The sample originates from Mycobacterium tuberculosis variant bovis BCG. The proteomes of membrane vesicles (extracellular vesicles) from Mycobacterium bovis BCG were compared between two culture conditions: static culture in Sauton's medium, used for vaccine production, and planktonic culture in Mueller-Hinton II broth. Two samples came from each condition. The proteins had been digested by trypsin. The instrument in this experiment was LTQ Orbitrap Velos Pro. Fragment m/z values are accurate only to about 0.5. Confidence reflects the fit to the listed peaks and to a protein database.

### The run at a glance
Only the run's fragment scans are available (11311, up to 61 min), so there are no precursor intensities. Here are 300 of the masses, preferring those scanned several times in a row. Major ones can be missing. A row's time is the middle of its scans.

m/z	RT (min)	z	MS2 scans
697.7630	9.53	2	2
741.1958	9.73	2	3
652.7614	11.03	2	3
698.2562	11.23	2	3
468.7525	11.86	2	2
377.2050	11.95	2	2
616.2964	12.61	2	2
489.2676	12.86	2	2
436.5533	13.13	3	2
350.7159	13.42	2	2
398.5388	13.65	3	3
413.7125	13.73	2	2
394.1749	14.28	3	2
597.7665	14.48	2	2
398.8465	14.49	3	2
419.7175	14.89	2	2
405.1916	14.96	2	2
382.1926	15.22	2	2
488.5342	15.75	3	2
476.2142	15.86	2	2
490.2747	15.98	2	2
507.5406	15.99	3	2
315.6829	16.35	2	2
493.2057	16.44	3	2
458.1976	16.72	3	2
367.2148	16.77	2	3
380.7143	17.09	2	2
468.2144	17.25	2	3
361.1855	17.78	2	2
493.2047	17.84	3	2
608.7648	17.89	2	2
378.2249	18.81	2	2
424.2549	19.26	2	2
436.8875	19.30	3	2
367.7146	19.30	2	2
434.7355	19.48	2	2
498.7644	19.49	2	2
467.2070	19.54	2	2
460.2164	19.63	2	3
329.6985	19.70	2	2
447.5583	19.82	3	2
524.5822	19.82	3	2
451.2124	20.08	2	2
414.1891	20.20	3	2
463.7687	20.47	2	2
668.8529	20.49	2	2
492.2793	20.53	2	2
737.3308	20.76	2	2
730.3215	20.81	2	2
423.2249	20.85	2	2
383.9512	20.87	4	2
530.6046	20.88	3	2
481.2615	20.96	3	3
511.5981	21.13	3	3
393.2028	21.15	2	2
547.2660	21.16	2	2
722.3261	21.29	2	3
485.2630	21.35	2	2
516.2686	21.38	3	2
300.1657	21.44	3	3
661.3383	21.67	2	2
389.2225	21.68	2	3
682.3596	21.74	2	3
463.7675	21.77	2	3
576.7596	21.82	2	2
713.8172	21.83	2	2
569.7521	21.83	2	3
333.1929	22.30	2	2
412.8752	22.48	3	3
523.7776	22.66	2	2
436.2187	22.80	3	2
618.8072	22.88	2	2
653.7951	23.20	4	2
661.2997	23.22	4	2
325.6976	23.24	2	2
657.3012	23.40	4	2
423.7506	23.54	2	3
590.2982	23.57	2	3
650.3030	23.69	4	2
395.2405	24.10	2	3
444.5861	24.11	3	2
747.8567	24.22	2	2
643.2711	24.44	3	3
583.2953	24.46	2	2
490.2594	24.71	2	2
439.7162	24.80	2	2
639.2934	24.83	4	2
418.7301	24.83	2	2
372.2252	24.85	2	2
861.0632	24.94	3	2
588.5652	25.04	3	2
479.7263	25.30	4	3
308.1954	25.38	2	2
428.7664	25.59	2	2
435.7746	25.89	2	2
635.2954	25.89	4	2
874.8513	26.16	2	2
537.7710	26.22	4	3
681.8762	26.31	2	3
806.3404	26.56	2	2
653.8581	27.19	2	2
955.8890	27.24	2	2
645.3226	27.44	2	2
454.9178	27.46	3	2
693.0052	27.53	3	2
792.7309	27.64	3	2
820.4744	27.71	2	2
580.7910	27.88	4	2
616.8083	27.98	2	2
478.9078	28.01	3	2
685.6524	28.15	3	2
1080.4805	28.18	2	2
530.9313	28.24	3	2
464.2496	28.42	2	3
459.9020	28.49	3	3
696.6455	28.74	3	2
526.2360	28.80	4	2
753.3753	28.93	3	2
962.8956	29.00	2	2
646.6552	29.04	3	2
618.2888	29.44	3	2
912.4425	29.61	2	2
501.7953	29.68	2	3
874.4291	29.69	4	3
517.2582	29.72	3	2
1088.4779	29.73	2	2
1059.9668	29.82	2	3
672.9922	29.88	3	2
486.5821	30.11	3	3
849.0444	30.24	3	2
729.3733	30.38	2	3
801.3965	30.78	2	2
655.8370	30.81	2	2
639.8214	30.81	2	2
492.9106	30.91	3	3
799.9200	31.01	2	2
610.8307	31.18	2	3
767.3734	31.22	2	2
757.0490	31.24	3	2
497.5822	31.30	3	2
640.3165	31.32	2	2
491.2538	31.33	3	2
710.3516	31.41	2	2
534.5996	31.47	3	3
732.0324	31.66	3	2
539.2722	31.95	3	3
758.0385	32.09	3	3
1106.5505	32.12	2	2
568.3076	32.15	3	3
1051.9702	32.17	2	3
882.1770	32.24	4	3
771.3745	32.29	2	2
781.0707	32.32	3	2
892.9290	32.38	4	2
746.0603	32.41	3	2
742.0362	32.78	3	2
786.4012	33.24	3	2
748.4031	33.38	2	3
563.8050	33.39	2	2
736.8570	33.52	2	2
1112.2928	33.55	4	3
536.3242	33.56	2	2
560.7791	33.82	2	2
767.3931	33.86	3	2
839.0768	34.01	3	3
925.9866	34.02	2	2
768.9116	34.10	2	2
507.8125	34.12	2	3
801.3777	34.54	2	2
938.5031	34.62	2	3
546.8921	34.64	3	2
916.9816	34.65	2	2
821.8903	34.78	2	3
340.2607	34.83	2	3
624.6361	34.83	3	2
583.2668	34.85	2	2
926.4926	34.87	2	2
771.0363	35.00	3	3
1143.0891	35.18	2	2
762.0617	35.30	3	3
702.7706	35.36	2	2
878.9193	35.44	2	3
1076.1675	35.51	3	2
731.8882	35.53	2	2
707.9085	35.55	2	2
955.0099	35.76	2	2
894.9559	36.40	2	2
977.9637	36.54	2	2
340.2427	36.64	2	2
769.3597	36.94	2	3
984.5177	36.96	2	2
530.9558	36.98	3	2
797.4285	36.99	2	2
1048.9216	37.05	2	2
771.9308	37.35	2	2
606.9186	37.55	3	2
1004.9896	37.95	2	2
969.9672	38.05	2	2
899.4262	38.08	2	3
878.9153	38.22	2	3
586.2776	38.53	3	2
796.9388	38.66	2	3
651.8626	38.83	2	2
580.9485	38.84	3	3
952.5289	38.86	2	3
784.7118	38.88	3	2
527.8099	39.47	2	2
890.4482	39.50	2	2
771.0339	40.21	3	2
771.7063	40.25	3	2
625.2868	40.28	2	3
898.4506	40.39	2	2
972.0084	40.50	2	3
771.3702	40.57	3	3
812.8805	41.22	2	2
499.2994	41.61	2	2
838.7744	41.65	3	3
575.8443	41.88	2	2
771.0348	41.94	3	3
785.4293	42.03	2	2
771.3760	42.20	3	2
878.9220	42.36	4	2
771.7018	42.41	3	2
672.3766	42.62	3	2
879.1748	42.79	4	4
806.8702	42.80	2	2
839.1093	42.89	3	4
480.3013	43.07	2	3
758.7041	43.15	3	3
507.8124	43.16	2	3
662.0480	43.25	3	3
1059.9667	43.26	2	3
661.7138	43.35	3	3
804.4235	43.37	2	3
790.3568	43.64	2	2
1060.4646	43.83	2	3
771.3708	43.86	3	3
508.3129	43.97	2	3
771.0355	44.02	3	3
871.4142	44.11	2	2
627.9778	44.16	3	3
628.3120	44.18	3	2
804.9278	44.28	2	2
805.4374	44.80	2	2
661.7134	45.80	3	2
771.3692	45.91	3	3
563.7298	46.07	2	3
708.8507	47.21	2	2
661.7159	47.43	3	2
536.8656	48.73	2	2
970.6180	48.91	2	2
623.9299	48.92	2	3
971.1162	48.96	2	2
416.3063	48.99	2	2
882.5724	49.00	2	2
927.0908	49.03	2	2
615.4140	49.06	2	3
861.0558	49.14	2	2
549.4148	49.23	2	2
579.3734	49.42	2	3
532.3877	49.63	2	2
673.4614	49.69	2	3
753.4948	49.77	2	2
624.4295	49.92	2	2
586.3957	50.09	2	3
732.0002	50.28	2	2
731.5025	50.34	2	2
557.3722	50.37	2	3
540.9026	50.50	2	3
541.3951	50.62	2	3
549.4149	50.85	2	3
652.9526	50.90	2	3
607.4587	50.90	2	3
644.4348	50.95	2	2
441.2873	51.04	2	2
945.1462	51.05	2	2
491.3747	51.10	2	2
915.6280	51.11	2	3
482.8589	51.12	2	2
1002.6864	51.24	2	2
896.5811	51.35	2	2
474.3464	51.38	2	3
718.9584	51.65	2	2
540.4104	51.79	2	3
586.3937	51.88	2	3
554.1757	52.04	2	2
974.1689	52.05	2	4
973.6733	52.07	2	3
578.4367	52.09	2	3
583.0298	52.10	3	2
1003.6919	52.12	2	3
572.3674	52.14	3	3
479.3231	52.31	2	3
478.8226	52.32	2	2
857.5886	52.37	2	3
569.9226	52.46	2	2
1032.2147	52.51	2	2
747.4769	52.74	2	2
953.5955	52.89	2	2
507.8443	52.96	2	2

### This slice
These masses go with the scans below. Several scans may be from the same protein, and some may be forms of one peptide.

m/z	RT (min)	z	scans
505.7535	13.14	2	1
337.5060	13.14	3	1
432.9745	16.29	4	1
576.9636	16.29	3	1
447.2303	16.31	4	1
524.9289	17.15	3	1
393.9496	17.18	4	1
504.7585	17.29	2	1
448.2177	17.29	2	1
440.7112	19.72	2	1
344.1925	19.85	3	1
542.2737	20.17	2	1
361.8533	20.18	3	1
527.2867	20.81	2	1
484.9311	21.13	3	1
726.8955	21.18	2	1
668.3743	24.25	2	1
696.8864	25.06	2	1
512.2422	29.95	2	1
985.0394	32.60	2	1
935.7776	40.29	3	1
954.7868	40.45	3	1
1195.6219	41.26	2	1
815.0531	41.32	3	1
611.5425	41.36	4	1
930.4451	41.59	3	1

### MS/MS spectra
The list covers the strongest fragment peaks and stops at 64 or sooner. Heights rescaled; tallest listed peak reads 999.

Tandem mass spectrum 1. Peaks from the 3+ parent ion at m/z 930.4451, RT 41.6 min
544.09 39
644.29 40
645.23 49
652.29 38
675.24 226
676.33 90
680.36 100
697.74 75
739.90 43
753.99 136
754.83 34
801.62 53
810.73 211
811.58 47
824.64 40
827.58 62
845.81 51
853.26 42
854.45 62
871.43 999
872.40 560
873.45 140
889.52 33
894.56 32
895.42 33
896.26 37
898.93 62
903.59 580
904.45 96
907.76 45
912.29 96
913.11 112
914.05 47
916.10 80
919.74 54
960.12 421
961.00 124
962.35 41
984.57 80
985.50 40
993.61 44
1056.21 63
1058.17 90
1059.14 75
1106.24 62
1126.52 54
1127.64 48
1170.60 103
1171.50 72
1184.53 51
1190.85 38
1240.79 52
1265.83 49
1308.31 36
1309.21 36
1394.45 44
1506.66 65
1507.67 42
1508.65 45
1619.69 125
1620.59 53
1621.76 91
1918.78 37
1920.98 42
Sequences that fit:
#1 STGGEFTPGSEVDELIWLPVPDAMNK (0.90)
Annotated peaks:
| m/z | ion |
|---|---|
| 871.43 | y8 |
| 903.59 | b17++ |
| 872.40 | y8 13C |
| 960.12 | b18++ |
| 675.24 | y6 |
| 810.73 | b16++ |
| 753.99 | b15++ |
| 1619.69 | b16 |
| 1170.60 | y10 |
| 680.36 | b7 |
| 1058.17 | b20++ |
| 676.33 | y6 13C |
| 984.57 | y9 |
| 1171.50 | y10 13C |
| 1506.66 | b15 |
| 1106.24 | y20++ |
| 854.45 | y8-NH3 |
| 1620.59 | b16 13C |
| 1507.67 | b15 13C |
| 985.50 | y9 13C |
| 652.29 | a7 |
| 1918.78 | b18 |
| 894.56 | b17-H2O++ |

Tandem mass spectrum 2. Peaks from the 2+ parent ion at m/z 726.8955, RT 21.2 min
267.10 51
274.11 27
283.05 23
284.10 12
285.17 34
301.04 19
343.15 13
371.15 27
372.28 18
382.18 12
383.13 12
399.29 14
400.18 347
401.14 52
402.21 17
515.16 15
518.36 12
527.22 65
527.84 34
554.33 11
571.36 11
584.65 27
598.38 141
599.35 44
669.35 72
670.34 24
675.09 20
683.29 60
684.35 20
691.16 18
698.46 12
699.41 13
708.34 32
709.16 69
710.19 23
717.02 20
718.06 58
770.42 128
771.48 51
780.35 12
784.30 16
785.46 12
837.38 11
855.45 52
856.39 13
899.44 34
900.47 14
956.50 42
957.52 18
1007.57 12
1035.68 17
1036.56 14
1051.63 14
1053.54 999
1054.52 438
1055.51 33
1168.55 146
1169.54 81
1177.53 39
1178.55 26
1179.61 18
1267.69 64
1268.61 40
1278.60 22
Sequences that fit:
#1 GKVDPGETAPVGAVR (0.99)
Annotated peaks:
| m/z | ion |
|---|---|
| 1053.54 | y11 |
| 1054.52 | y11 13C |
| 400.18 | b4 |
| 1168.55 | y12 |
| 598.38 | y6 |
| 770.42 | y8 |
| 1169.54 | y12 13C |
| 669.35 | y7 |
| 527.22 | y11++ |
| 1267.69 | y13 |
| 683.29 | b7 |
| 718.06 | parent-H2O++ |
| 401.14 | b4 13C |
| 855.45 | b9 |
| 771.48 | y8 13C |
| 267.10 | b3-H2O |
| 599.35 | y6 13C |
| 956.50 | y10 |
| 1268.61 | y13 13C |
| 285.17 | b3 |
| 899.44 | y9 |
| 274.11 | y2 |
| 670.34 | y7 13C |
| 1278.60 | b14 |
| 684.35 | b7 13C |
| 957.52 | y10 13C |
| 900.47 | y9 13C |
| 856.39 | b9 13C |

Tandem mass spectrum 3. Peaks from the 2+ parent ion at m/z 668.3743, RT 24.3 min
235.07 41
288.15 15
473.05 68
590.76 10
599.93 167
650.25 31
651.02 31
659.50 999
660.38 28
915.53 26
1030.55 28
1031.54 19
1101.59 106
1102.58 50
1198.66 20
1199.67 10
Sequences that fit:
#1 HPADTQTVLVVR (0.90)
Annotated peaks:
| m/z | ion |
|---|---|
| 659.50 | parent-H2O++ |
| 599.93 | y11++ |
| 1101.59 | y10 |
| 1102.58 | y10 13C |
| 235.07 | b2 |
| 650.25 | b6 |
| 1030.55 | y9 |
| 915.53 | y8 |
| 1198.66 | y11 |
| 1031.54 | y9 13C |
| 288.15 | b3-H2O |
| 1199.67 | y11 13C |

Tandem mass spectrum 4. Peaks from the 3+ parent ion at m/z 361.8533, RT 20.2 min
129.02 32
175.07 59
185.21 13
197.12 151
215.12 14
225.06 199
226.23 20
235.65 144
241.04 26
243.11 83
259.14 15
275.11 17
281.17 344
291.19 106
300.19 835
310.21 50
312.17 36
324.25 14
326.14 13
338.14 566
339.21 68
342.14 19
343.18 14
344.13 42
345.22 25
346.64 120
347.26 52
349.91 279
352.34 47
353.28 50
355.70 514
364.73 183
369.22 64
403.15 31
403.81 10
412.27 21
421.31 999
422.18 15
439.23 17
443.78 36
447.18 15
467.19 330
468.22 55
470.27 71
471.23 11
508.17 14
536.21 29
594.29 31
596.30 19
Sequences that fit:
#1 EILEETGHR (0.99)
Annotated peaks:
| m/z | ion |
|---|---|
| 421.31 | y7++ |
| 300.19 | y5++ |
| 338.14 | b3-H2O |
| 281.17 | y7+++ |
| 225.06 | b2-H2O |
| 364.73 | y6++ |
| 235.65 | y4++ |
| 291.19 | y5-H2O++ |
| 243.11 | b2 or b4++ |
| 470.27 | y4 |
| 369.22 | y3 |
| 175.07 | y1 |
| 312.17 | y2 |
| 471.23 | y4 13C |

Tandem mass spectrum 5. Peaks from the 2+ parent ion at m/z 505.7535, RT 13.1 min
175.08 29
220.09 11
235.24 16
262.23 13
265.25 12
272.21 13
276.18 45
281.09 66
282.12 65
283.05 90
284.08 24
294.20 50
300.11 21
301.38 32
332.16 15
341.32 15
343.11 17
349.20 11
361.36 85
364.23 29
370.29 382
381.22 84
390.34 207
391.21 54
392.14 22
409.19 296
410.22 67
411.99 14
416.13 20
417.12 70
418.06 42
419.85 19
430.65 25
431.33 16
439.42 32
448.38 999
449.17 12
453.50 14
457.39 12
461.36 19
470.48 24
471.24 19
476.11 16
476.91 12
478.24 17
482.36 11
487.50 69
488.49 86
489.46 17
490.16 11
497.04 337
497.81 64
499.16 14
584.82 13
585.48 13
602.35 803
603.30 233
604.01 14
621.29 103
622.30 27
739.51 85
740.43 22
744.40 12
Sequences that fit:
#1 DGVHPDKSR (0.99)
Annotated peaks:
| m/z | ion |
|---|---|
| 448.38 | y8++ |
| 602.35 | y5 |
| 370.29 | y6++ |
| 497.04 | parent-H2O++ |
| 409.19 | b4 |
| 390.34 | y3 |
| 621.29 | b6 |
| 739.51 | y6 |
| 361.36 | y6-H2O++ |
| 381.22 | a4 |
| 410.22 | b4 13C |
| 175.08 | y1 |
| 622.30 | b6 13C |
| 740.43 | y6 13C |

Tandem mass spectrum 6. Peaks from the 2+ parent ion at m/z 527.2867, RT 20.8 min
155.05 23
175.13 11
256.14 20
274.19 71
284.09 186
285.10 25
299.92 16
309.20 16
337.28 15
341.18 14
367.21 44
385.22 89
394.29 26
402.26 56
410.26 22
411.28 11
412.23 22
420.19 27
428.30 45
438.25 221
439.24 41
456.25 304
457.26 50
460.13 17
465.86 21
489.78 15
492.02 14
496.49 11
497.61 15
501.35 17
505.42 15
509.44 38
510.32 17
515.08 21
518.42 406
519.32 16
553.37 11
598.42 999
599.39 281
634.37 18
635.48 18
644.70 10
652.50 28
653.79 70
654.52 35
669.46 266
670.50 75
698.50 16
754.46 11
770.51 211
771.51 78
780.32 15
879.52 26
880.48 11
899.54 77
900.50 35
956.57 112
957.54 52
Compared with scan 2, this peptide measures about 399.22 Da lighter. Recurring here: scan 2's y2, y6, y7, y8, y9 and y10. Shifted by that mass: that scan's b7 to 284.09 (b3 here), b9 to 456.25 (b5 here), b14 to 879.52 (b10 here).
Sequences that fit:
#1 PGETAPVGAVR (0.99)
Annotated peaks:
| m/z | ion |
|---|---|
| 598.42 | y6 |
| 518.42 | parent-H2O++ |
| 456.25 | b5 |
| 599.39 | y6 13C |
| 669.46 | y7 |
| 438.25 | b5-H2O |
| 770.51 | y8 |
| 284.09 | b3 |
| 956.57 | y10 |
| 385.22 | b4 |
| 771.51 | y8 13C |
| 899.54 | y9 |
| 670.50 | y7 13C |
| 274.19 | y2 |
| 402.26 | y4 |
| 957.54 | y10 13C |
| 457.26 | b5 13C |
| 428.30 | a5 |
| 367.21 | b4-H2O |
| 900.50 | y9 13C |
| 879.52 | b10 |
| 155.05 | b2 |
| 175.13 | y1 |
| 880.48 | b10 13C |

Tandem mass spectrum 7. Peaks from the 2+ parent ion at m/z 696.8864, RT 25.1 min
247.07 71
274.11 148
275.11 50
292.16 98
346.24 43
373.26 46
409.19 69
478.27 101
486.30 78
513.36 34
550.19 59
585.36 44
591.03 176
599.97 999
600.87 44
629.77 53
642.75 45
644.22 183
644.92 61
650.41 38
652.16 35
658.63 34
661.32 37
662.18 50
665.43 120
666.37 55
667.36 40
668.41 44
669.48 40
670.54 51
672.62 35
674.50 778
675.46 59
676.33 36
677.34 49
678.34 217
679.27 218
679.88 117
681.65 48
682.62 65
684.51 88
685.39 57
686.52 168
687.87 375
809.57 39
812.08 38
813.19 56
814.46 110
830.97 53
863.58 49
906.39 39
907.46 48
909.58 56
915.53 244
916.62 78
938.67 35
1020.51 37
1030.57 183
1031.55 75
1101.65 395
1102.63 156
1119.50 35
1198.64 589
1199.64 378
Relative to scan 3, the neutral mass is about 57.02 Da heavier. The peaks in common include scan 3's y8, y9, y10, y11 and y11++. Shifted by that mass: scan 3's b2 to 292.16.
Sequences that fit:
#1 H(cam)PADTQTVLVVR (0.55)
#2 (cam)-HPADTQTVLVVR (0.35)
Too few site-determining ions to place the modification firmly.
Annotated peaks (best match):
| m/z | ion |
|---|---|
| 599.97 | y11++ |
| 1198.64 | y11 |
| 1101.65 | y10 |
| 1199.64 | y11 13C |
| 687.87 | parent-H2O++ |
| 915.53 | y8 |
| 679.27 | a6 |
| 1030.57 | y9 |
| 591.03 | y11-H2O++ |
| 686.52 | y6 |
| 1102.63 | y10 13C |
| 274.11 | b2-H2O or y2 |
| 814.46 | y7 |
| 478.27 | b4 |
| 292.16 | b2 |
| 916.62 | y8 13C |
| 486.30 | y4 |
| 1031.55 | y9 13C |
| 907.46 | b8 |
| 373.26 | y3 |
| 585.36 | y5 |
| 668.41 | y6-H2O |
| 1020.51 | b9 |
| 1119.50 | b10 |

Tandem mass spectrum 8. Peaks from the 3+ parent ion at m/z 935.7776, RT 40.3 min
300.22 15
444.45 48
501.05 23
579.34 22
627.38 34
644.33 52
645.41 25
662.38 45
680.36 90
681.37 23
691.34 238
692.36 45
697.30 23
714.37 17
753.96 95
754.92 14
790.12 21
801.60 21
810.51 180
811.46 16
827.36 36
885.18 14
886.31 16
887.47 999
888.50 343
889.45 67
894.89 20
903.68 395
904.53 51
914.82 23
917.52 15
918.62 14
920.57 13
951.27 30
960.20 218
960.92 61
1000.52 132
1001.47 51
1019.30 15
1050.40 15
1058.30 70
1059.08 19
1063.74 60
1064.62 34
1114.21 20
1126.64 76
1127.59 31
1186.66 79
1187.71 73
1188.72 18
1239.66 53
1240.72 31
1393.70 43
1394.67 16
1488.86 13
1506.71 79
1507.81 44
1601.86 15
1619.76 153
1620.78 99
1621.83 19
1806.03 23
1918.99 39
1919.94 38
Compared with scan 1, this peptide measures about 16.00 Da heavier. The peaks in common include that scan's b15, b15++, b16, b16++, b17++, b18, b18++ and b20++. Shifted by that mass: scan 1's y6 to 691.34, y8 to 887.47, y9 to 1000.52, y10 to 1186.66.
Sequences that fit:
#1 STGGEFTPGSEVDELIWLPVPDAM(ox)NK (0.90)
Annotated peaks:
| m/z | ion |
|---|---|
| 887.47 | y8 |
| 903.68 | b17++ |
| 888.50 | y8 13C |
| 691.34 | y6 |
| 960.20 | b18++ |
| 810.51 | b16++ |
| 1619.76 | b16 |
| 1000.52 | y9 |
| 1620.78 | b16 13C |
| 753.96 | b15++ |
| 680.36 | b7 |
| 1186.66 | y10 |
| 1506.71 | b15 |
| 1058.30 | b20++ |
| 1063.74 | y19++ |
| 1001.47 | y9 13C |
| 444.45 | y8++ |
| 662.38 | b7-H2O |
| 692.36 | y6 13C |
| 1507.81 | b15 13C |
| 1393.70 | b14 |
| 1918.99 | b18 |
| 1919.94 | b18 13C |
| 681.37 | b7 13C |
| 1806.03 | b17 |
| 697.30 | b14++ |
| 579.34 | b6 |
| 801.60 | b16-H2O++ |
| 1394.67 | b14 13C |

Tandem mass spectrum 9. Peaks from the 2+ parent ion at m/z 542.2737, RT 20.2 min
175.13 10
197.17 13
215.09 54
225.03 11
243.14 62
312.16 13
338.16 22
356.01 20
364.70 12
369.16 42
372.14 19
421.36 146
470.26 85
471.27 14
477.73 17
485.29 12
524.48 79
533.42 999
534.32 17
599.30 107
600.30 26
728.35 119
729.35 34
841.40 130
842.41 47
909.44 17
Same neutral mass as scan 4, at another charge and at about the same time. Recurring here: scan 4's y1, y2, y3, y4 and y7++.
Sequences that fit:
#1 EILEETGHR (0.99)
Annotated peaks:
| m/z | ion |
|---|---|
| 533.42 | parent-H2O++ |
| 421.36 | y7++ |
| 841.40 | y7 |
| 728.35 | y6 |
| 599.30 | y5 |
| 470.26 | y4 |
| 243.14 | b2 |
| 215.09 | a2 |
| 842.41 | y7 13C |
| 369.16 | y3 |
| 729.35 | y6 13C |
| 600.30 | y5 13C |
| 338.16 | b3-H2O |
| 909.44 | b8 |
| 471.27 | y4 13C |
| 312.16 | y2 |
| 485.29 | b4 |
| 175.13 | y1 |

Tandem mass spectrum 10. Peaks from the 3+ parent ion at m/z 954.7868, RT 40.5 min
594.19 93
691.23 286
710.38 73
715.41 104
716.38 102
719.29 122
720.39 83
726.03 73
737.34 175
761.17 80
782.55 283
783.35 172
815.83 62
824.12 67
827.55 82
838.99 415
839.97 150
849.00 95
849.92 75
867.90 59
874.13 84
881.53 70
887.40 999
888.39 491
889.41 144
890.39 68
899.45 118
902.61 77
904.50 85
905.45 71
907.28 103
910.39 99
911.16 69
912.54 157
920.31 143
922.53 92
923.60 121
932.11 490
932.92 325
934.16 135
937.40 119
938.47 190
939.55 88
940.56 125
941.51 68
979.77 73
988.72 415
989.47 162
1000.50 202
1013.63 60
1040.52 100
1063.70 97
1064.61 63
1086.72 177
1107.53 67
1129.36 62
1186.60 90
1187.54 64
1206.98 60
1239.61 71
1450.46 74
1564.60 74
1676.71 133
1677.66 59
Sequences that fit:
#1 (cam)-STGGEFTPGSEVDELIWLPVPDAM(ox)NK (0.25)
#2 STGGE(cam)FTPGSEVDELIWLPVPDAM(ox)NK (0.05)
Too few site-determining ions to place the modification firmly.
Annotated peaks (best match):
| m/z | ion |
|---|---|
| 887.40 | y8 |
| 888.39 | y8 13C |
| 932.11 | b17++ |
| 988.72 | b18++ |
| 838.99 | b16++ |
| 691.23 | y6 |
| 782.55 | b15++ |
| 1000.50 | y9 |
| 1086.72 | b20++ |
| 737.34 | b7 |
| 1676.71 | b16 |
| 719.29 | b7-H2O |
| 1063.70 | y19++ |
| 594.19 | y5 |
| 1186.60 | y10 |
| 1450.46 | b14 |
| 726.03 | b14++ |
| 1107.53 | b11 |
| 1677.66 | b16 13C |

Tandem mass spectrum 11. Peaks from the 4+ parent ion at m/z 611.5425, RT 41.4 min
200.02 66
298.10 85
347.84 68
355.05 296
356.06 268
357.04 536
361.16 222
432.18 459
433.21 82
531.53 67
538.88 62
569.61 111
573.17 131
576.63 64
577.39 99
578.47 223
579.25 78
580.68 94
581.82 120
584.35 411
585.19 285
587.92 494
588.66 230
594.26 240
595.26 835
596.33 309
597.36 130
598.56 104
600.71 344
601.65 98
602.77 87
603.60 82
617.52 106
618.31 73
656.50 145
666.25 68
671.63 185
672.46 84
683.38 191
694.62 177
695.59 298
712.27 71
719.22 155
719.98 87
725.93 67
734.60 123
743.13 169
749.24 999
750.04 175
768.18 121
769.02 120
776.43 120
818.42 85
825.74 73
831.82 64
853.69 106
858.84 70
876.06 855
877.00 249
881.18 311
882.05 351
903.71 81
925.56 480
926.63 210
Sequences that fit:
#1 AQAEALVPQLLAFGATDVYAADR + an iron(III) ion in place of three protons (+52.911 Da) (site open) (0.40)
Annotated peaks:
| m/z | ion |
|---|---|
| 595.26 | y5 |
| 432.18 | y4 |
| 584.35 | b6 |
| 881.18 | y16++ |
| 596.33 | y5 13C |
| 361.16 | y3 |
| 683.38 | b7 |
| 298.10 | y5++ |
| 433.21 | y4 13C |
| 712.27 | y13++ |
| 666.25 | b7-NH3 |
| 347.84 | y6++ |
| 200.02 | b2 |

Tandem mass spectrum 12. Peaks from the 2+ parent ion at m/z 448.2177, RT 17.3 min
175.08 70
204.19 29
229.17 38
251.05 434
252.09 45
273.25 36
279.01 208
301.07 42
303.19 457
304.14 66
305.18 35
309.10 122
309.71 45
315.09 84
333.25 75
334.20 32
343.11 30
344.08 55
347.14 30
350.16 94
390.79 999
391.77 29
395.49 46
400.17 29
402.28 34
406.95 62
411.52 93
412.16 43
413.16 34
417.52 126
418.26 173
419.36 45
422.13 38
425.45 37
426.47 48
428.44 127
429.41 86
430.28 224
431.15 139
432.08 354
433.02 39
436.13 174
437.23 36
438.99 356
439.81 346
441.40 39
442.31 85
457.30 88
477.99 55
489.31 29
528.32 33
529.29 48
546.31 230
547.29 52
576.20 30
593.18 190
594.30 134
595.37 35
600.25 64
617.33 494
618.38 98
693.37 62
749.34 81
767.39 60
Sequences that fit:
#1 DYAQDRK (0.99)
Annotated peaks:
| m/z | ion |
|---|---|
| 390.79 | y6++ |
| 617.33 | y5 |
| 303.19 | y2 |
| 251.05 | a2 |
| 438.99 | parent-H2O++ |
| 546.31 | y4 |
| 279.01 | b2 |
| 593.18 | b5 |
| 418.26 | y3 |
| 309.10 | y5++ |
| 618.38 | y5 13C |
| 350.16 | b3 |
| 749.34 | b6 |
| 547.29 | y4 13C |
| 529.29 | y4-NH3 |
| 419.36 | y3 13C |
| 528.32 | y4-H2O |
| 576.20 | b5-NH3 |

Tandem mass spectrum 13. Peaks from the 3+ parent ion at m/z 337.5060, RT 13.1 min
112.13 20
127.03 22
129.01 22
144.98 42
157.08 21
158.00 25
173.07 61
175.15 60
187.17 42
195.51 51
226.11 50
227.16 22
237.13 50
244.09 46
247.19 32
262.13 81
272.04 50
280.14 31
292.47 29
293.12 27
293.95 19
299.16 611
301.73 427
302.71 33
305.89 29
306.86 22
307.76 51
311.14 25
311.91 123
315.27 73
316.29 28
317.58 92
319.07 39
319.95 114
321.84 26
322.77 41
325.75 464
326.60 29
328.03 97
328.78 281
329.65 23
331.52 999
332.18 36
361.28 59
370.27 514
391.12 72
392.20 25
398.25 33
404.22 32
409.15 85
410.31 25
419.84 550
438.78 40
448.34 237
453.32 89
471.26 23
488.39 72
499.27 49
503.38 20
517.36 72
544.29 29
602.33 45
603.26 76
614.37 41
The same neutral mass as scan 5, at another charge and at about the same time. Recurring here: scan 5's b4, y1, y5, y6++ and y8++.
Sequences that fit:
#1 DGVHPDKSR (0.99)
Annotated peaks:
| m/z | ion |
|---|---|
| 331.52 | parent-H2O+++ |
| 299.16 | y8+++ |
| 419.84 | y7++ |
| 370.27 | y6++ |
| 301.73 | y5++ |
| 448.34 | y8++ |
| 409.15 | b4 |
| 262.13 | y2 |
| 173.07 | b2 |
| 175.15 | y1 |
| 272.04 | b3 |
| 602.33 | y5 |
| 410.31 | b4 13C |

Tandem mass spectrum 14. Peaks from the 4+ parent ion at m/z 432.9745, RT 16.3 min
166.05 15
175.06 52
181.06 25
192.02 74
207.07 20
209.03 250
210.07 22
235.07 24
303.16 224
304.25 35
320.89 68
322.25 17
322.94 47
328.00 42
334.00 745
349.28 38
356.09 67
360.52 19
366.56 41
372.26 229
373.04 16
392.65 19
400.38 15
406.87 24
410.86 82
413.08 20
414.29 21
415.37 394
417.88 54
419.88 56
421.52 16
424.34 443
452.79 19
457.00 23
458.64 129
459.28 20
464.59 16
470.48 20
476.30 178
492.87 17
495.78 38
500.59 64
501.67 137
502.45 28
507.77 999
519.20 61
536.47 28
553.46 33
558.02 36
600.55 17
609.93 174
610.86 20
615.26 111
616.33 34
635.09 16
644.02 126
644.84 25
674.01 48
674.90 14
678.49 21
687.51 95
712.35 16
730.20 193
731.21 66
Sequences that fit:
#1 AHFSGDDSKRPLDKR (0.99)
Annotated peaks:
| m/z | ion |
|---|---|
| 507.77 | y13+++ |
| 334.00 | y8+++ |
| 209.03 | b2 |
| 372.26 | y9+++ |
| 303.16 | y2 |
| 730.20 | b7 |
| 476.30 | b13+++ |
| 458.64 | y12+++ |
| 644.02 | y11++ |
| 615.26 | b6 or y10++ |
| 687.51 | y12++ |
| 410.86 | y10+++ |
| 356.09 | b3 |
| 731.21 | b7 13C |
| 175.06 | y1 |
| 181.06 | a2 |

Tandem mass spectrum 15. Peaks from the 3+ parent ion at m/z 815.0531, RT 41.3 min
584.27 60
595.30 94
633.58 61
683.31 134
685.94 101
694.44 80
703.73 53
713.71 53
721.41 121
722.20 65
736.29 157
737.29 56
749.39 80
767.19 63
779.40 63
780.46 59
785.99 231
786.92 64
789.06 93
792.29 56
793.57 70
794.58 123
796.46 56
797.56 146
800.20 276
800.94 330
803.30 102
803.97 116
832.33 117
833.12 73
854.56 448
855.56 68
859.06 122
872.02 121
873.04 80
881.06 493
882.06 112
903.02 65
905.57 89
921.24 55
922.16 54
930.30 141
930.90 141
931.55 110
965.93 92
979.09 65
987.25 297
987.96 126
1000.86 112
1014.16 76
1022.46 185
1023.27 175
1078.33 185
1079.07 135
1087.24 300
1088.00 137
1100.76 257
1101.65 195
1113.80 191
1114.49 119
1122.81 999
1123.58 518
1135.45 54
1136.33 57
Sequences that fit:
#1 AQAEALVPQLLAFGATDVYAADR, carrying an iron(III) ion in place of three protons (+52.911 Da) at an undetermined site (0.40)
Annotated peaks:
| m/z | ion |
|---|---|
| 1122.81 | y21++ |
| 881.06 | y16++ |
| 1087.24 | y20++ |
| 987.25 | y18++ |
| 1022.46 | y19++ |
| 930.30 | y17++ |
| 683.31 | b7 |
| 832.33 | y15++ |
| 595.30 | y5 |
| 694.44 | y6 |
| 584.27 | b6 |

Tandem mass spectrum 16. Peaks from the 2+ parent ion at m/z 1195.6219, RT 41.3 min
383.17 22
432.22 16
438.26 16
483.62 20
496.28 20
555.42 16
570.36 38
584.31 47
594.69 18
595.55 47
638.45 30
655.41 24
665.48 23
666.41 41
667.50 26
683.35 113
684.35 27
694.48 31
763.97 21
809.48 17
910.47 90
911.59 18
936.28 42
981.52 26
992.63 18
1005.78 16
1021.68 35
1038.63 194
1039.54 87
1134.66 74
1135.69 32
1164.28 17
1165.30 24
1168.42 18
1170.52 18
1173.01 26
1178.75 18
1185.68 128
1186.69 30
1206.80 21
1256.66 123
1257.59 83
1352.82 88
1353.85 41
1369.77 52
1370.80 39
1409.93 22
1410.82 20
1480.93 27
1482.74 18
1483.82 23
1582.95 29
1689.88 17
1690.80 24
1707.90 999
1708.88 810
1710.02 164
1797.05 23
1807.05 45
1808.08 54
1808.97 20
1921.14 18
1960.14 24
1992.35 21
Sequences that fit:
#1 AQAEALVPQLLAFGATDVYAADR (0.99)
Annotated peaks:
| m/z | ion |
|---|---|
| 1707.90 | y16 |
| 1708.88 | y16 13C |
| 1038.63 | y10 |
| 1185.68 | y11 |
| 1256.66 | y12 |
| 683.35 | b7 |
| 910.47 | y8 |
| 1352.82 | b13 |
| 1039.54 | y10 13C |
| 1257.59 | y12 13C |
| 1134.66 | b11 |
| 1808.08 | y17 13C |
| 1369.77 | y13 |
| 595.55 | y5 |
| 1807.05 | y17 |
| 666.41 | b7-NH3 |
| 1353.85 | b13 13C |
| 1370.80 | y13 13C |
| 1021.68 | b10 |
| 1135.69 | b11 13C |
| 694.48 | y6 |
| 1480.93 | b15 |
| 684.35 | b7 13C |
| 981.52 | y9 |
| 655.41 | a7 |
| 665.48 | b7-H2O |
| 1409.93 | b14 |
| 383.17 | b4-NH3 |
| 1410.82 | b14 13C |
| 911.59 | y8 13C |
| 809.48 | y7 |
| 432.22 | y4 |

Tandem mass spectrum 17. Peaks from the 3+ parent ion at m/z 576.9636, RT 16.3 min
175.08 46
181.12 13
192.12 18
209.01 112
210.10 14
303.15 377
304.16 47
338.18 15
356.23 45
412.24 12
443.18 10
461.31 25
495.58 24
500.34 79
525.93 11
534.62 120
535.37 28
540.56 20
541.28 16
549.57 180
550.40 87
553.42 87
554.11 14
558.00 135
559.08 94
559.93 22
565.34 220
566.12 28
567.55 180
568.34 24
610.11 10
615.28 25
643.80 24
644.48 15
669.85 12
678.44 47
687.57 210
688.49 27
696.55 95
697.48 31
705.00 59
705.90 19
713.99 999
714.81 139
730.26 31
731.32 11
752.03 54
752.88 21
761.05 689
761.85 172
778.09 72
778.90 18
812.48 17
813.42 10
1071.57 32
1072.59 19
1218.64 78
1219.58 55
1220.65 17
Same neutral mass as scan 14, at another charge and at about the same time. The peaks in common include that scan's b2, b3, b7, y1, y2, y11++ and y12++.
Sequences that fit:
#1 AHFSGDDSKRPLDKR (0.99)
Annotated peaks:
| m/z | ion |
|---|---|
| 713.99 | b13++ |
| 761.05 | y13++ |
| 303.15 | y2 |
| 687.57 | y12++ |
| 558.00 | y9++ |
| 209.01 | b2 |
| 553.42 | y14+++ |
| 778.09 | b14++ |
| 705.00 | b13-H2O++ |
| 752.03 | y13-H2O++ |
| 678.44 | y12-H2O++ |
| 175.08 | y1 |
| 356.23 | b3 |
| 730.26 | b7 |
| 643.80 | y11++ |
| 731.32 | b7 13C |

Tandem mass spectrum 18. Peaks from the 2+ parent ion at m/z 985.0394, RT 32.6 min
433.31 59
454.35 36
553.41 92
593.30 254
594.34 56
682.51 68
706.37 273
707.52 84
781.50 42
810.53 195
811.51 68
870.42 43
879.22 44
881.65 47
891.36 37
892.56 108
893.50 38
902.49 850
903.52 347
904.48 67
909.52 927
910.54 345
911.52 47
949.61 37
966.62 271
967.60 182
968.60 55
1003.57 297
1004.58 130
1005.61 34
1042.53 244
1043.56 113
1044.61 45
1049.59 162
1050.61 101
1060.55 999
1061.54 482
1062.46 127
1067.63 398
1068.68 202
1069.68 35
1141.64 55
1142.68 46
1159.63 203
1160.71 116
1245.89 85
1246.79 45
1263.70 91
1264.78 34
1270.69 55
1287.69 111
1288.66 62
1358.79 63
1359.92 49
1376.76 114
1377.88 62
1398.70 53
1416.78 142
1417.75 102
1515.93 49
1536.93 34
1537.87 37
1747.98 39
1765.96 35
Sequences that fit:
#1 VLQIVEQVGTPVIC(cam)TQGK (0.99)
Annotated peaks:
| m/z | ion |
|---|---|
| 1060.55 | y10 |
| 909.52 | b8 |
| 902.49 | y8 |
| 1061.54 | y10 13C |
| 1067.63 | b10 |
| 903.52 | y8 13C |
| 910.54 | b8 13C |
| 1003.57 | y9 |
| 706.37 | y6 |
| 966.62 | b9 |
| 593.30 | y5 |
| 1042.53 | y10-H2O |
| 1159.63 | y11 |
| 1068.68 | b10 13C |
| 810.53 | b7 |
| 967.60 | b9 13C |
| 1049.59 | b10-H2O |
| 1416.78 | y13 |
| 1004.58 | y9 13C |
| 1160.71 | y11 13C |
| 1376.76 | b13 |
| 1287.69 | y12 |
| 892.56 | b8-NH3 |
| 1417.75 | y13 13C |
| 553.41 | b5 |
| 1263.70 | b12 |
| 1245.89 | b12-H2O |
| 707.52 | y6 13C |
| 682.51 | b6 |
| 811.51 | b7 13C |
| 1358.79 | b13-H2O |
| 1377.88 | b13 13C |
| 1288.66 | y12 13C |
| 433.31 | y4 |
| 594.34 | y5 13C |
| 1270.69 | y12-NH3 |
| 1141.64 | y11-H2O |
| 1398.70 | y13-H2O |
| 1515.93 | y14 |
| 881.65 | a8 |
| 879.22 | y16++ |
| 1747.98 | b16-H2O |
| 893.50 | b8-NH3 13C |
| 949.61 | b9-NH3 |
| 1537.87 | b14 13C |
| 454.35 | b4 |
| 1765.96 | b16 |
| 1264.78 | b12 13C |
| 1536.93 | b14 |

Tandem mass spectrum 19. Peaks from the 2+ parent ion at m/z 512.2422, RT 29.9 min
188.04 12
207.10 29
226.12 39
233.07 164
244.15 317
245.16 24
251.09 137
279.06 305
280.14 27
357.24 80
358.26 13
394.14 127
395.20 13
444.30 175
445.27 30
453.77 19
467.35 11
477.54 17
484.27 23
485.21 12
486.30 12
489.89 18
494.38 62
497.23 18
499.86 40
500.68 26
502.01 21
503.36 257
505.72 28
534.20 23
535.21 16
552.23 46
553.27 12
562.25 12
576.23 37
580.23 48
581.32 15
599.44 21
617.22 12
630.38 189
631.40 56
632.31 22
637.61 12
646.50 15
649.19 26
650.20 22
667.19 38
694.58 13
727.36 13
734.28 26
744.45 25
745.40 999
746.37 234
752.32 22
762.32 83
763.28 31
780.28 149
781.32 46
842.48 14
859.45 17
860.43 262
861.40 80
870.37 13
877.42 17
Sequences that fit:
#1 YDDWSLPK (0.99)
Annotated peaks:
| m/z | ion |
|---|---|
| 745.40 | y6 |
| 244.15 | y2 |
| 279.06 | b2 |
| 860.43 | y7 |
| 503.36 | parent-H2O++ |
| 746.37 | y6 13C |
| 630.38 | y5 |
| 444.30 | y4 |
| 780.28 | b6 |
| 251.09 | a2 |
| 394.14 | b3 |
| 762.32 | b6-H2O |
| 861.40 | y7 13C |
| 357.24 | y3 |
| 631.40 | y5 13C |
| 580.23 | b4 |
| 552.23 | a4 |
| 781.32 | b6 13C |
| 226.12 | y2-H2O |
| 667.19 | b5 |
| 763.28 | b6-H2O 13C |
| 445.27 | y4 13C |
| 649.19 | b5-H2O |
| 752.32 | a6 |
| 581.32 | b4 13C |
| 358.26 | y3 13C |
| 395.20 | b3 13C |

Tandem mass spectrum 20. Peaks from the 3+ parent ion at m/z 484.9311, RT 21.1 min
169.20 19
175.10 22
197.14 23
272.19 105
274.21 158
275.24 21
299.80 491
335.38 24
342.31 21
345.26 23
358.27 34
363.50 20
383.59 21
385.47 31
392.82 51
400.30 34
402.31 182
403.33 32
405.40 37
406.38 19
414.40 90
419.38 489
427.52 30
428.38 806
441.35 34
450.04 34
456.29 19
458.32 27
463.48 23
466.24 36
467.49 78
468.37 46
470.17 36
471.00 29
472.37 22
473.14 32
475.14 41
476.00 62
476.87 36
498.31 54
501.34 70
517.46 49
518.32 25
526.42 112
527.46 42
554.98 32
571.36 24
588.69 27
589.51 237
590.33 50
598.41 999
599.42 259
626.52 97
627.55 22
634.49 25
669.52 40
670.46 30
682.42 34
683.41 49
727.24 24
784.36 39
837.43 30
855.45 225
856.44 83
Same neutral mass as scan 2, at another charge and at about the same time. The peaks in common include that scan's b4, b7, b9, y2, y6 and y7.
Sequences that fit:
#1 GKVDPGETAPVGAVR (0.99)
Annotated peaks:
| m/z | ion |
|---|---|
| 598.41 | y6 |
| 428.38 | b9++ |
| 299.80 | y6++ |
| 419.38 | b9-H2O++ |
| 599.42 | y6 13C |
| 855.45 | b9 |
| 402.31 | y4 |
| 274.21 | y2 |
| 526.42 | b11++ |
| 856.44 | b9 13C |
| 501.34 | y5 |
| 392.82 | b8++ |
| 683.41 | b7 |
| 669.52 | y7 |
| 784.36 | b8 |
| 400.30 | b4 |
| 403.33 | y4 13C |
| 837.43 | b9-H2O |
| 634.49 | y13++ |
| 335.38 | y7++ |
| 345.26 | y3 |
| 175.10 | y1 |
| 342.31 | b7++ |

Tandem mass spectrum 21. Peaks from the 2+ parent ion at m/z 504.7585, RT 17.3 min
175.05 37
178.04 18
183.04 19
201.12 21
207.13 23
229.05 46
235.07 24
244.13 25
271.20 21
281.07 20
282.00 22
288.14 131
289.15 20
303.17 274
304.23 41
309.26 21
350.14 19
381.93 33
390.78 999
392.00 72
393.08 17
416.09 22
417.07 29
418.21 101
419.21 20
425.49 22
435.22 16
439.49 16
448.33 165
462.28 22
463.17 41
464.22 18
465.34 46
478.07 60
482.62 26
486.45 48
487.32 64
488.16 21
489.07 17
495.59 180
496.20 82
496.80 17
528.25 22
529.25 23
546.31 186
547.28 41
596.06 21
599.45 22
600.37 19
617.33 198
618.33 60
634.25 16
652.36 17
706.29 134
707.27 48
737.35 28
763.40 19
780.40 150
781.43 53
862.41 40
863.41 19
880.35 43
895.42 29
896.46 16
Compared with scan 12, the neutral mass is about 113.08 Da heavier. The peaks in common include scan 12's y2, y3, y4, y5, y5++ and y6++. Shifted by that mass: scan 12's b3 to 463.17 (b4 here), b5 to 706.29 (b6 here), b6 to 862.41 (b7 here).
Sequences that fit:
#1 LDYAQDRK (0.99)
Annotated peaks:
| m/z | ion |
|---|---|
| 390.78 | y6++ |
| 303.17 | y2 |
| 617.33 | y5 |
| 546.31 | y4 |
| 495.59 | parent-H2O++ |
| 448.33 | y7++ |
| 780.40 | y6 |
| 706.29 | b6 |
| 418.21 | y3 |
| 618.33 | y5 13C |
| 781.43 | y6 13C |
| 707.27 | b6 13C |
| 229.05 | b2 |
| 547.28 | y4 13C |
| 463.17 | b4 |
| 862.41 | b7 |
| 895.42 | y7 |
| 529.25 | y4-NH3 |
| 528.25 | y4-H2O |
| 309.26 | y5++ |
| 201.12 | a2 |
| 419.21 | y3 13C |
| 863.41 | b7 13C |
| 464.22 | b4 13C |
| 896.46 | y7 13C |

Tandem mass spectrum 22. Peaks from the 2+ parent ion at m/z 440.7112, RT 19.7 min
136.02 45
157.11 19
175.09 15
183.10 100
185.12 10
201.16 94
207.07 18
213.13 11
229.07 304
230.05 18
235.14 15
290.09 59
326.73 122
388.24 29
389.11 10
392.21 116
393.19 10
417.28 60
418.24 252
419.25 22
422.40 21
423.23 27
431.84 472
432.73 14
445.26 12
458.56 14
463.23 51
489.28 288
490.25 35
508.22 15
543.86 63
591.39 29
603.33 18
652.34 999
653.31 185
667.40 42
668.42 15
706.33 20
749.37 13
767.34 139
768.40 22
Against scan 21, the neutral mass is about 128.09 Da lighter. Recurring here: scan 21's b2, b4 and b6. Moved by the same mass, divided by the ion's charge: scan 21's y3 to 290.09 (y2 here), y4 to 418.24 (y3 here), y5 to 489.28 (y4 here), y6 to 652.34 (y5 here), y6++ to 326.73 (y5++ here).
Sequences that fit:
#1 LDYAQDR (0.99)
Annotated peaks:
| m/z | ion |
|---|---|
| 652.34 | y5 |
| 431.84 | parent-H2O++ |
| 229.07 | b2 |
| 489.28 | y4 |
| 418.24 | y3 |
| 653.31 | y5 13C |
| 767.34 | y6 |
| 326.73 | y5++ |
| 392.21 | b3 |
| 201.16 | a2 |
| 290.09 | y2 |
| 463.23 | b4 |
| 136.02 | Y immonium |
| 490.25 | y4 13C |
| 591.39 | b5 |
| 419.25 | y3 13C |
| 768.40 | y6 13C |
| 706.33 | b6 |
| 393.19 | b3 13C |

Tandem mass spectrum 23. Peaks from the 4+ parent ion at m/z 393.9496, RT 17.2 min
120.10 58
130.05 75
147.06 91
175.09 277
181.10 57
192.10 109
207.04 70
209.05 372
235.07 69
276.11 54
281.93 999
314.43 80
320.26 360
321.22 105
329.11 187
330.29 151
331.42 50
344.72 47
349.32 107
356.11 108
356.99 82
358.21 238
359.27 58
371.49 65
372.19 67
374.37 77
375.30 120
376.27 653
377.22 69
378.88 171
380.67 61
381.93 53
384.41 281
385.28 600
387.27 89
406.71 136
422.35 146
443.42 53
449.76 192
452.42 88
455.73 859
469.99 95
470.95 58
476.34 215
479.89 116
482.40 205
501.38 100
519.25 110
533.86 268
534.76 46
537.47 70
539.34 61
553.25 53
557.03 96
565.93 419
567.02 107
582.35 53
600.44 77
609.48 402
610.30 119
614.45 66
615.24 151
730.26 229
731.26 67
Relative to scan 14, the neutral mass is about 156.10 Da lighter. Recurring here: that scan's b2, b3 and b7. Moved by the same mass, divided by the ion's charge: that scan's y2 to 147.06 (y1 here), y8+++ to 281.93 (y7+++ here), y9+++ to 320.26 (y8+++ here), y11++ to 565.93 (y10++ here), y12++ to 609.48 (y11++ here).
Sequences that fit:
#1 AHFSGDDSKRPLDK (0.99)
Annotated peaks:
| m/z | ion |
|---|---|
| 281.93 | y7+++ |
| 455.73 | y12+++ |
| 565.93 | y10++ |
| 609.48 | y11++ |
| 209.05 | b2 |
| 320.26 | y8+++ |
| 358.21 | y3-NH3 |
| 730.26 | b7 |
| 378.88 | y6++ |
| 615.24 | b6 |
| 422.35 | y7++ |
| 406.71 | y11+++ |
| 375.30 | y3 |
| 479.89 | y8++ |
| 356.11 | b3 |
| 501.38 | y13+++ |
| 147.06 | y1 |
| 130.05 | y1-NH3 |
| 537.47 | y9++ |
| 731.26 | b7 13C |
| 120.10 | F immonium |
| 359.27 | y3-NH3 13C |
| 181.10 | a2 |

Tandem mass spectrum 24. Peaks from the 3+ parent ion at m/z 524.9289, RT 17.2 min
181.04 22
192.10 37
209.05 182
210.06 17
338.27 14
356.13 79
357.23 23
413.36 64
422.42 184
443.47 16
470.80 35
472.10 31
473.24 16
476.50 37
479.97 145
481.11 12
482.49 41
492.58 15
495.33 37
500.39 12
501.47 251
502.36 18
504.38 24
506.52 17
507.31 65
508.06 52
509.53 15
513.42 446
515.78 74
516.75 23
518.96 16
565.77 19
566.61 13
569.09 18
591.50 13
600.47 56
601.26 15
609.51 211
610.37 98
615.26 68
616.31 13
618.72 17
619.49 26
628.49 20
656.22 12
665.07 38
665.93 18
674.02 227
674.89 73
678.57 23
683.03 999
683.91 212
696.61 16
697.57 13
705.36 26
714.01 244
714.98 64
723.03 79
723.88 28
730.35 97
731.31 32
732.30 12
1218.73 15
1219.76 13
Same neutral mass as scan 23, in a different charge state and at about the same time. Recurring here: that scan's b2, b3, b6, b7, y7++, y8++, y11++ and y13+++.
Sequences that fit:
#1 AHFSGDDSKRPLDK (0.99)
Annotated peaks:
| m/z | ion |
|---|---|
| 683.03 | y12++ |
| 501.47 | y13+++ |
| 714.01 | b13++ |
| 674.02 | y12-H2O++ |
| 609.51 | y11++ |
| 422.42 | y7++ |
| 209.05 | b2 |
| 479.97 | y8++ |
| 730.35 | b7 |
| 356.13 | b3 |
| 615.26 | b6 |
| 413.36 | y7-H2O++ |
| 731.31 | b7 13C |
| 181.04 | a2 |
| 628.49 | y5 |
| 616.31 | b6 13C |

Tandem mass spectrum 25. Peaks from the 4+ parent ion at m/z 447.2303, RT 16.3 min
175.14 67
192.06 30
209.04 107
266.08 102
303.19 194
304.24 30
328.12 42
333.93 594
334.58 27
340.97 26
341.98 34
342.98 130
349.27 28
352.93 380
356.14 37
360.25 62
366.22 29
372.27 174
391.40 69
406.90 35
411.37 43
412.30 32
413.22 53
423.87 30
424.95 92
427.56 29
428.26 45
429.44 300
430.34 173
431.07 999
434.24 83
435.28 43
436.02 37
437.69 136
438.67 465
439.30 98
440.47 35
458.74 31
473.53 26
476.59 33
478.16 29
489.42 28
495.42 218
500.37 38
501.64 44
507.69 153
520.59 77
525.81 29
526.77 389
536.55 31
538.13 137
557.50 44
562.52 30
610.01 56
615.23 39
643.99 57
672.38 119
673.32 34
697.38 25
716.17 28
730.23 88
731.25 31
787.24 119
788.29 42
Sequences that fit:
#1 (cam)-AHFSGDDSKRPLDKR (0.20)
#2 AHFSGDDSK(cam)RPLDKR (0.15)
#3 AHFSGDD(cam)SKRPLDKR (0.10)
#4 AHFSGDDSKRPLDK(cam)R (0.05)
Too few site-determining ions to place the modification firmly.
Annotated peaks (best match):
| m/z | ion |
|---|---|
| 333.93 | y8+++ |
| 495.42 | b13+++ |
| 303.19 | y2 |
| 372.27 | y9+++ |
| 507.69 | y13+++ |
| 538.13 | b14+++ |
| 437.69 | b8++ |
| 787.24 | b7 |
| 672.38 | b6 |
| 266.08 | b2 |
| 175.14 | y1 |
| 643.99 | y11++ |
| 413.22 | b3 |
| 788.29 | b7 13C |
| 673.32 | b6 13C |

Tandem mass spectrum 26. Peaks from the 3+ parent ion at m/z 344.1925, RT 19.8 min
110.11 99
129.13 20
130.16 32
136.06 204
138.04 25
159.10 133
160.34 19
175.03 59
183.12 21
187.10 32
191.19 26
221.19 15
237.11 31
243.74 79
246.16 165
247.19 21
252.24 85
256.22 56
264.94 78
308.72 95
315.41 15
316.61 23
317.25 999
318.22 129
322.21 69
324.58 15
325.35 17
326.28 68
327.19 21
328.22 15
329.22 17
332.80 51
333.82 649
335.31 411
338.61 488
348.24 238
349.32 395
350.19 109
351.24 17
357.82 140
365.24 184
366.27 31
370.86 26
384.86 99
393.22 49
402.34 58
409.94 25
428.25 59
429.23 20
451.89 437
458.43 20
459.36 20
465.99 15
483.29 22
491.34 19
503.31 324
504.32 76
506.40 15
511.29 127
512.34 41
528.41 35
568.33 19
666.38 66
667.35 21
Sequences that fit:
#1 KVHYWAAR (0.99)
Annotated peaks:
| m/z | ion |
|---|---|
| 317.25 | y3 |
| 333.82 | y5++ |
| 338.61 | parent-H2O+++ |
| 451.89 | y7++ |
| 503.31 | y4 |
| 348.24 | b3-NH3 |
| 136.06 | Y immonium |
| 365.24 | b3 |
| 246.16 | y2 |
| 357.82 | b5++ |
| 159.10 | W immonium |
| 511.29 | b4-NH3 |
| 110.11 | H immonium |
| 252.24 | y4++ |
| 504.32 | y4 13C |
| 666.38 | y5 |
| 175.03 | y1 |
| 402.34 | y6++ |
| 512.34 | b4-NH3 13C |
| 528.41 | b4 |
| 366.27 | b3 13C |
| 667.35 | y5 13C |

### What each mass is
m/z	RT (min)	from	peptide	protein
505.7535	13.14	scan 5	DGVHPDKSR	mutT1
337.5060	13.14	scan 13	DGVHPDKSR	mutT1
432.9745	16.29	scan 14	AHFSGDDSKRPLDKR	mutT1
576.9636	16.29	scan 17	AHFSGDDSKRPLDKR	mutT1
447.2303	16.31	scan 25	(cam)-AHFSGDDSKRPLDKR (only a guess)	mutT1, if the peptide is right
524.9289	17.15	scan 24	AHFSGDDSKRPLDK	mutT1
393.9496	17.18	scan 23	AHFSGDDSKRPLDK	mutT1
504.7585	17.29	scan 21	LDYAQDRK	mutT1
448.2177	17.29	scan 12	DYAQDRK	mutT1
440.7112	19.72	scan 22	LDYAQDR	mutT1
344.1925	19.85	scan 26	KVHYWAAR	mutT1
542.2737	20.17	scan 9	EILEETGHR	mutT1
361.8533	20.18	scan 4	EILEETGHR	mutT1
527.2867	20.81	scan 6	PGETAPVGAVR	mutT1
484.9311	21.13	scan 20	GKVDPGETAPVGAVR	mutT1
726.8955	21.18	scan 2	GKVDPGETAPVGAVR	mutT1
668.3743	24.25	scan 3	HPADTQTVLVVR	mutT1
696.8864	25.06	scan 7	H(cam)PADTQTVLVVR (site uncertain)	mutT1
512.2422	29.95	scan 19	YDDWSLPK	mutT1
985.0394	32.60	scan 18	VLQIVEQVGTPVIC(cam)TQGK	mutT1
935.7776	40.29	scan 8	STGGEFTPGSEVDELIWLPVPDAM(ox)NK	mutT1
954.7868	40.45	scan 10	(cam)-STGGEFTPGSEVDELIWLPVPDAM(ox)NK (only a guess)	mutT1, if the peptide is right
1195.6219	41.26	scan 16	AQAEALVPQLLAFGATDVYAADR	mutT1
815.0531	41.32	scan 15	AQAEALVPQLLAFGATDVYAADR plus an iron(III) ion in place of three protons (+52.911 Da), site not determined (only a guess)	mutT1, if the peptide is right
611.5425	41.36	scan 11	AQAEALVPQLLAFGATDVYAADR, carrying an iron(III) ion in place of three protons (+52.911 Da) at an undetermined site (only a guess)	mutT1, if the peptide is right
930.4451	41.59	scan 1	STGGEFTPGSEVDELIWLPVPDAMNK	mutT1

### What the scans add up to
- Scans 1, 2, 3, 4, 5, 6, 7, 8, 9, 12, 13, 14, 16, 17, 18, 19, 20, 21, 22, 23, 24 and 26: 15 peptides of 8-oxo-(d)GTP phosphatase (mutT1, P9WIY3). These scans cover residues 46-77, 100-141, 149-160, 168-182, 185-207, 247-264 and 277-285 of its 317 residues. Scans 10, 11, 15 and 25 may belong here too.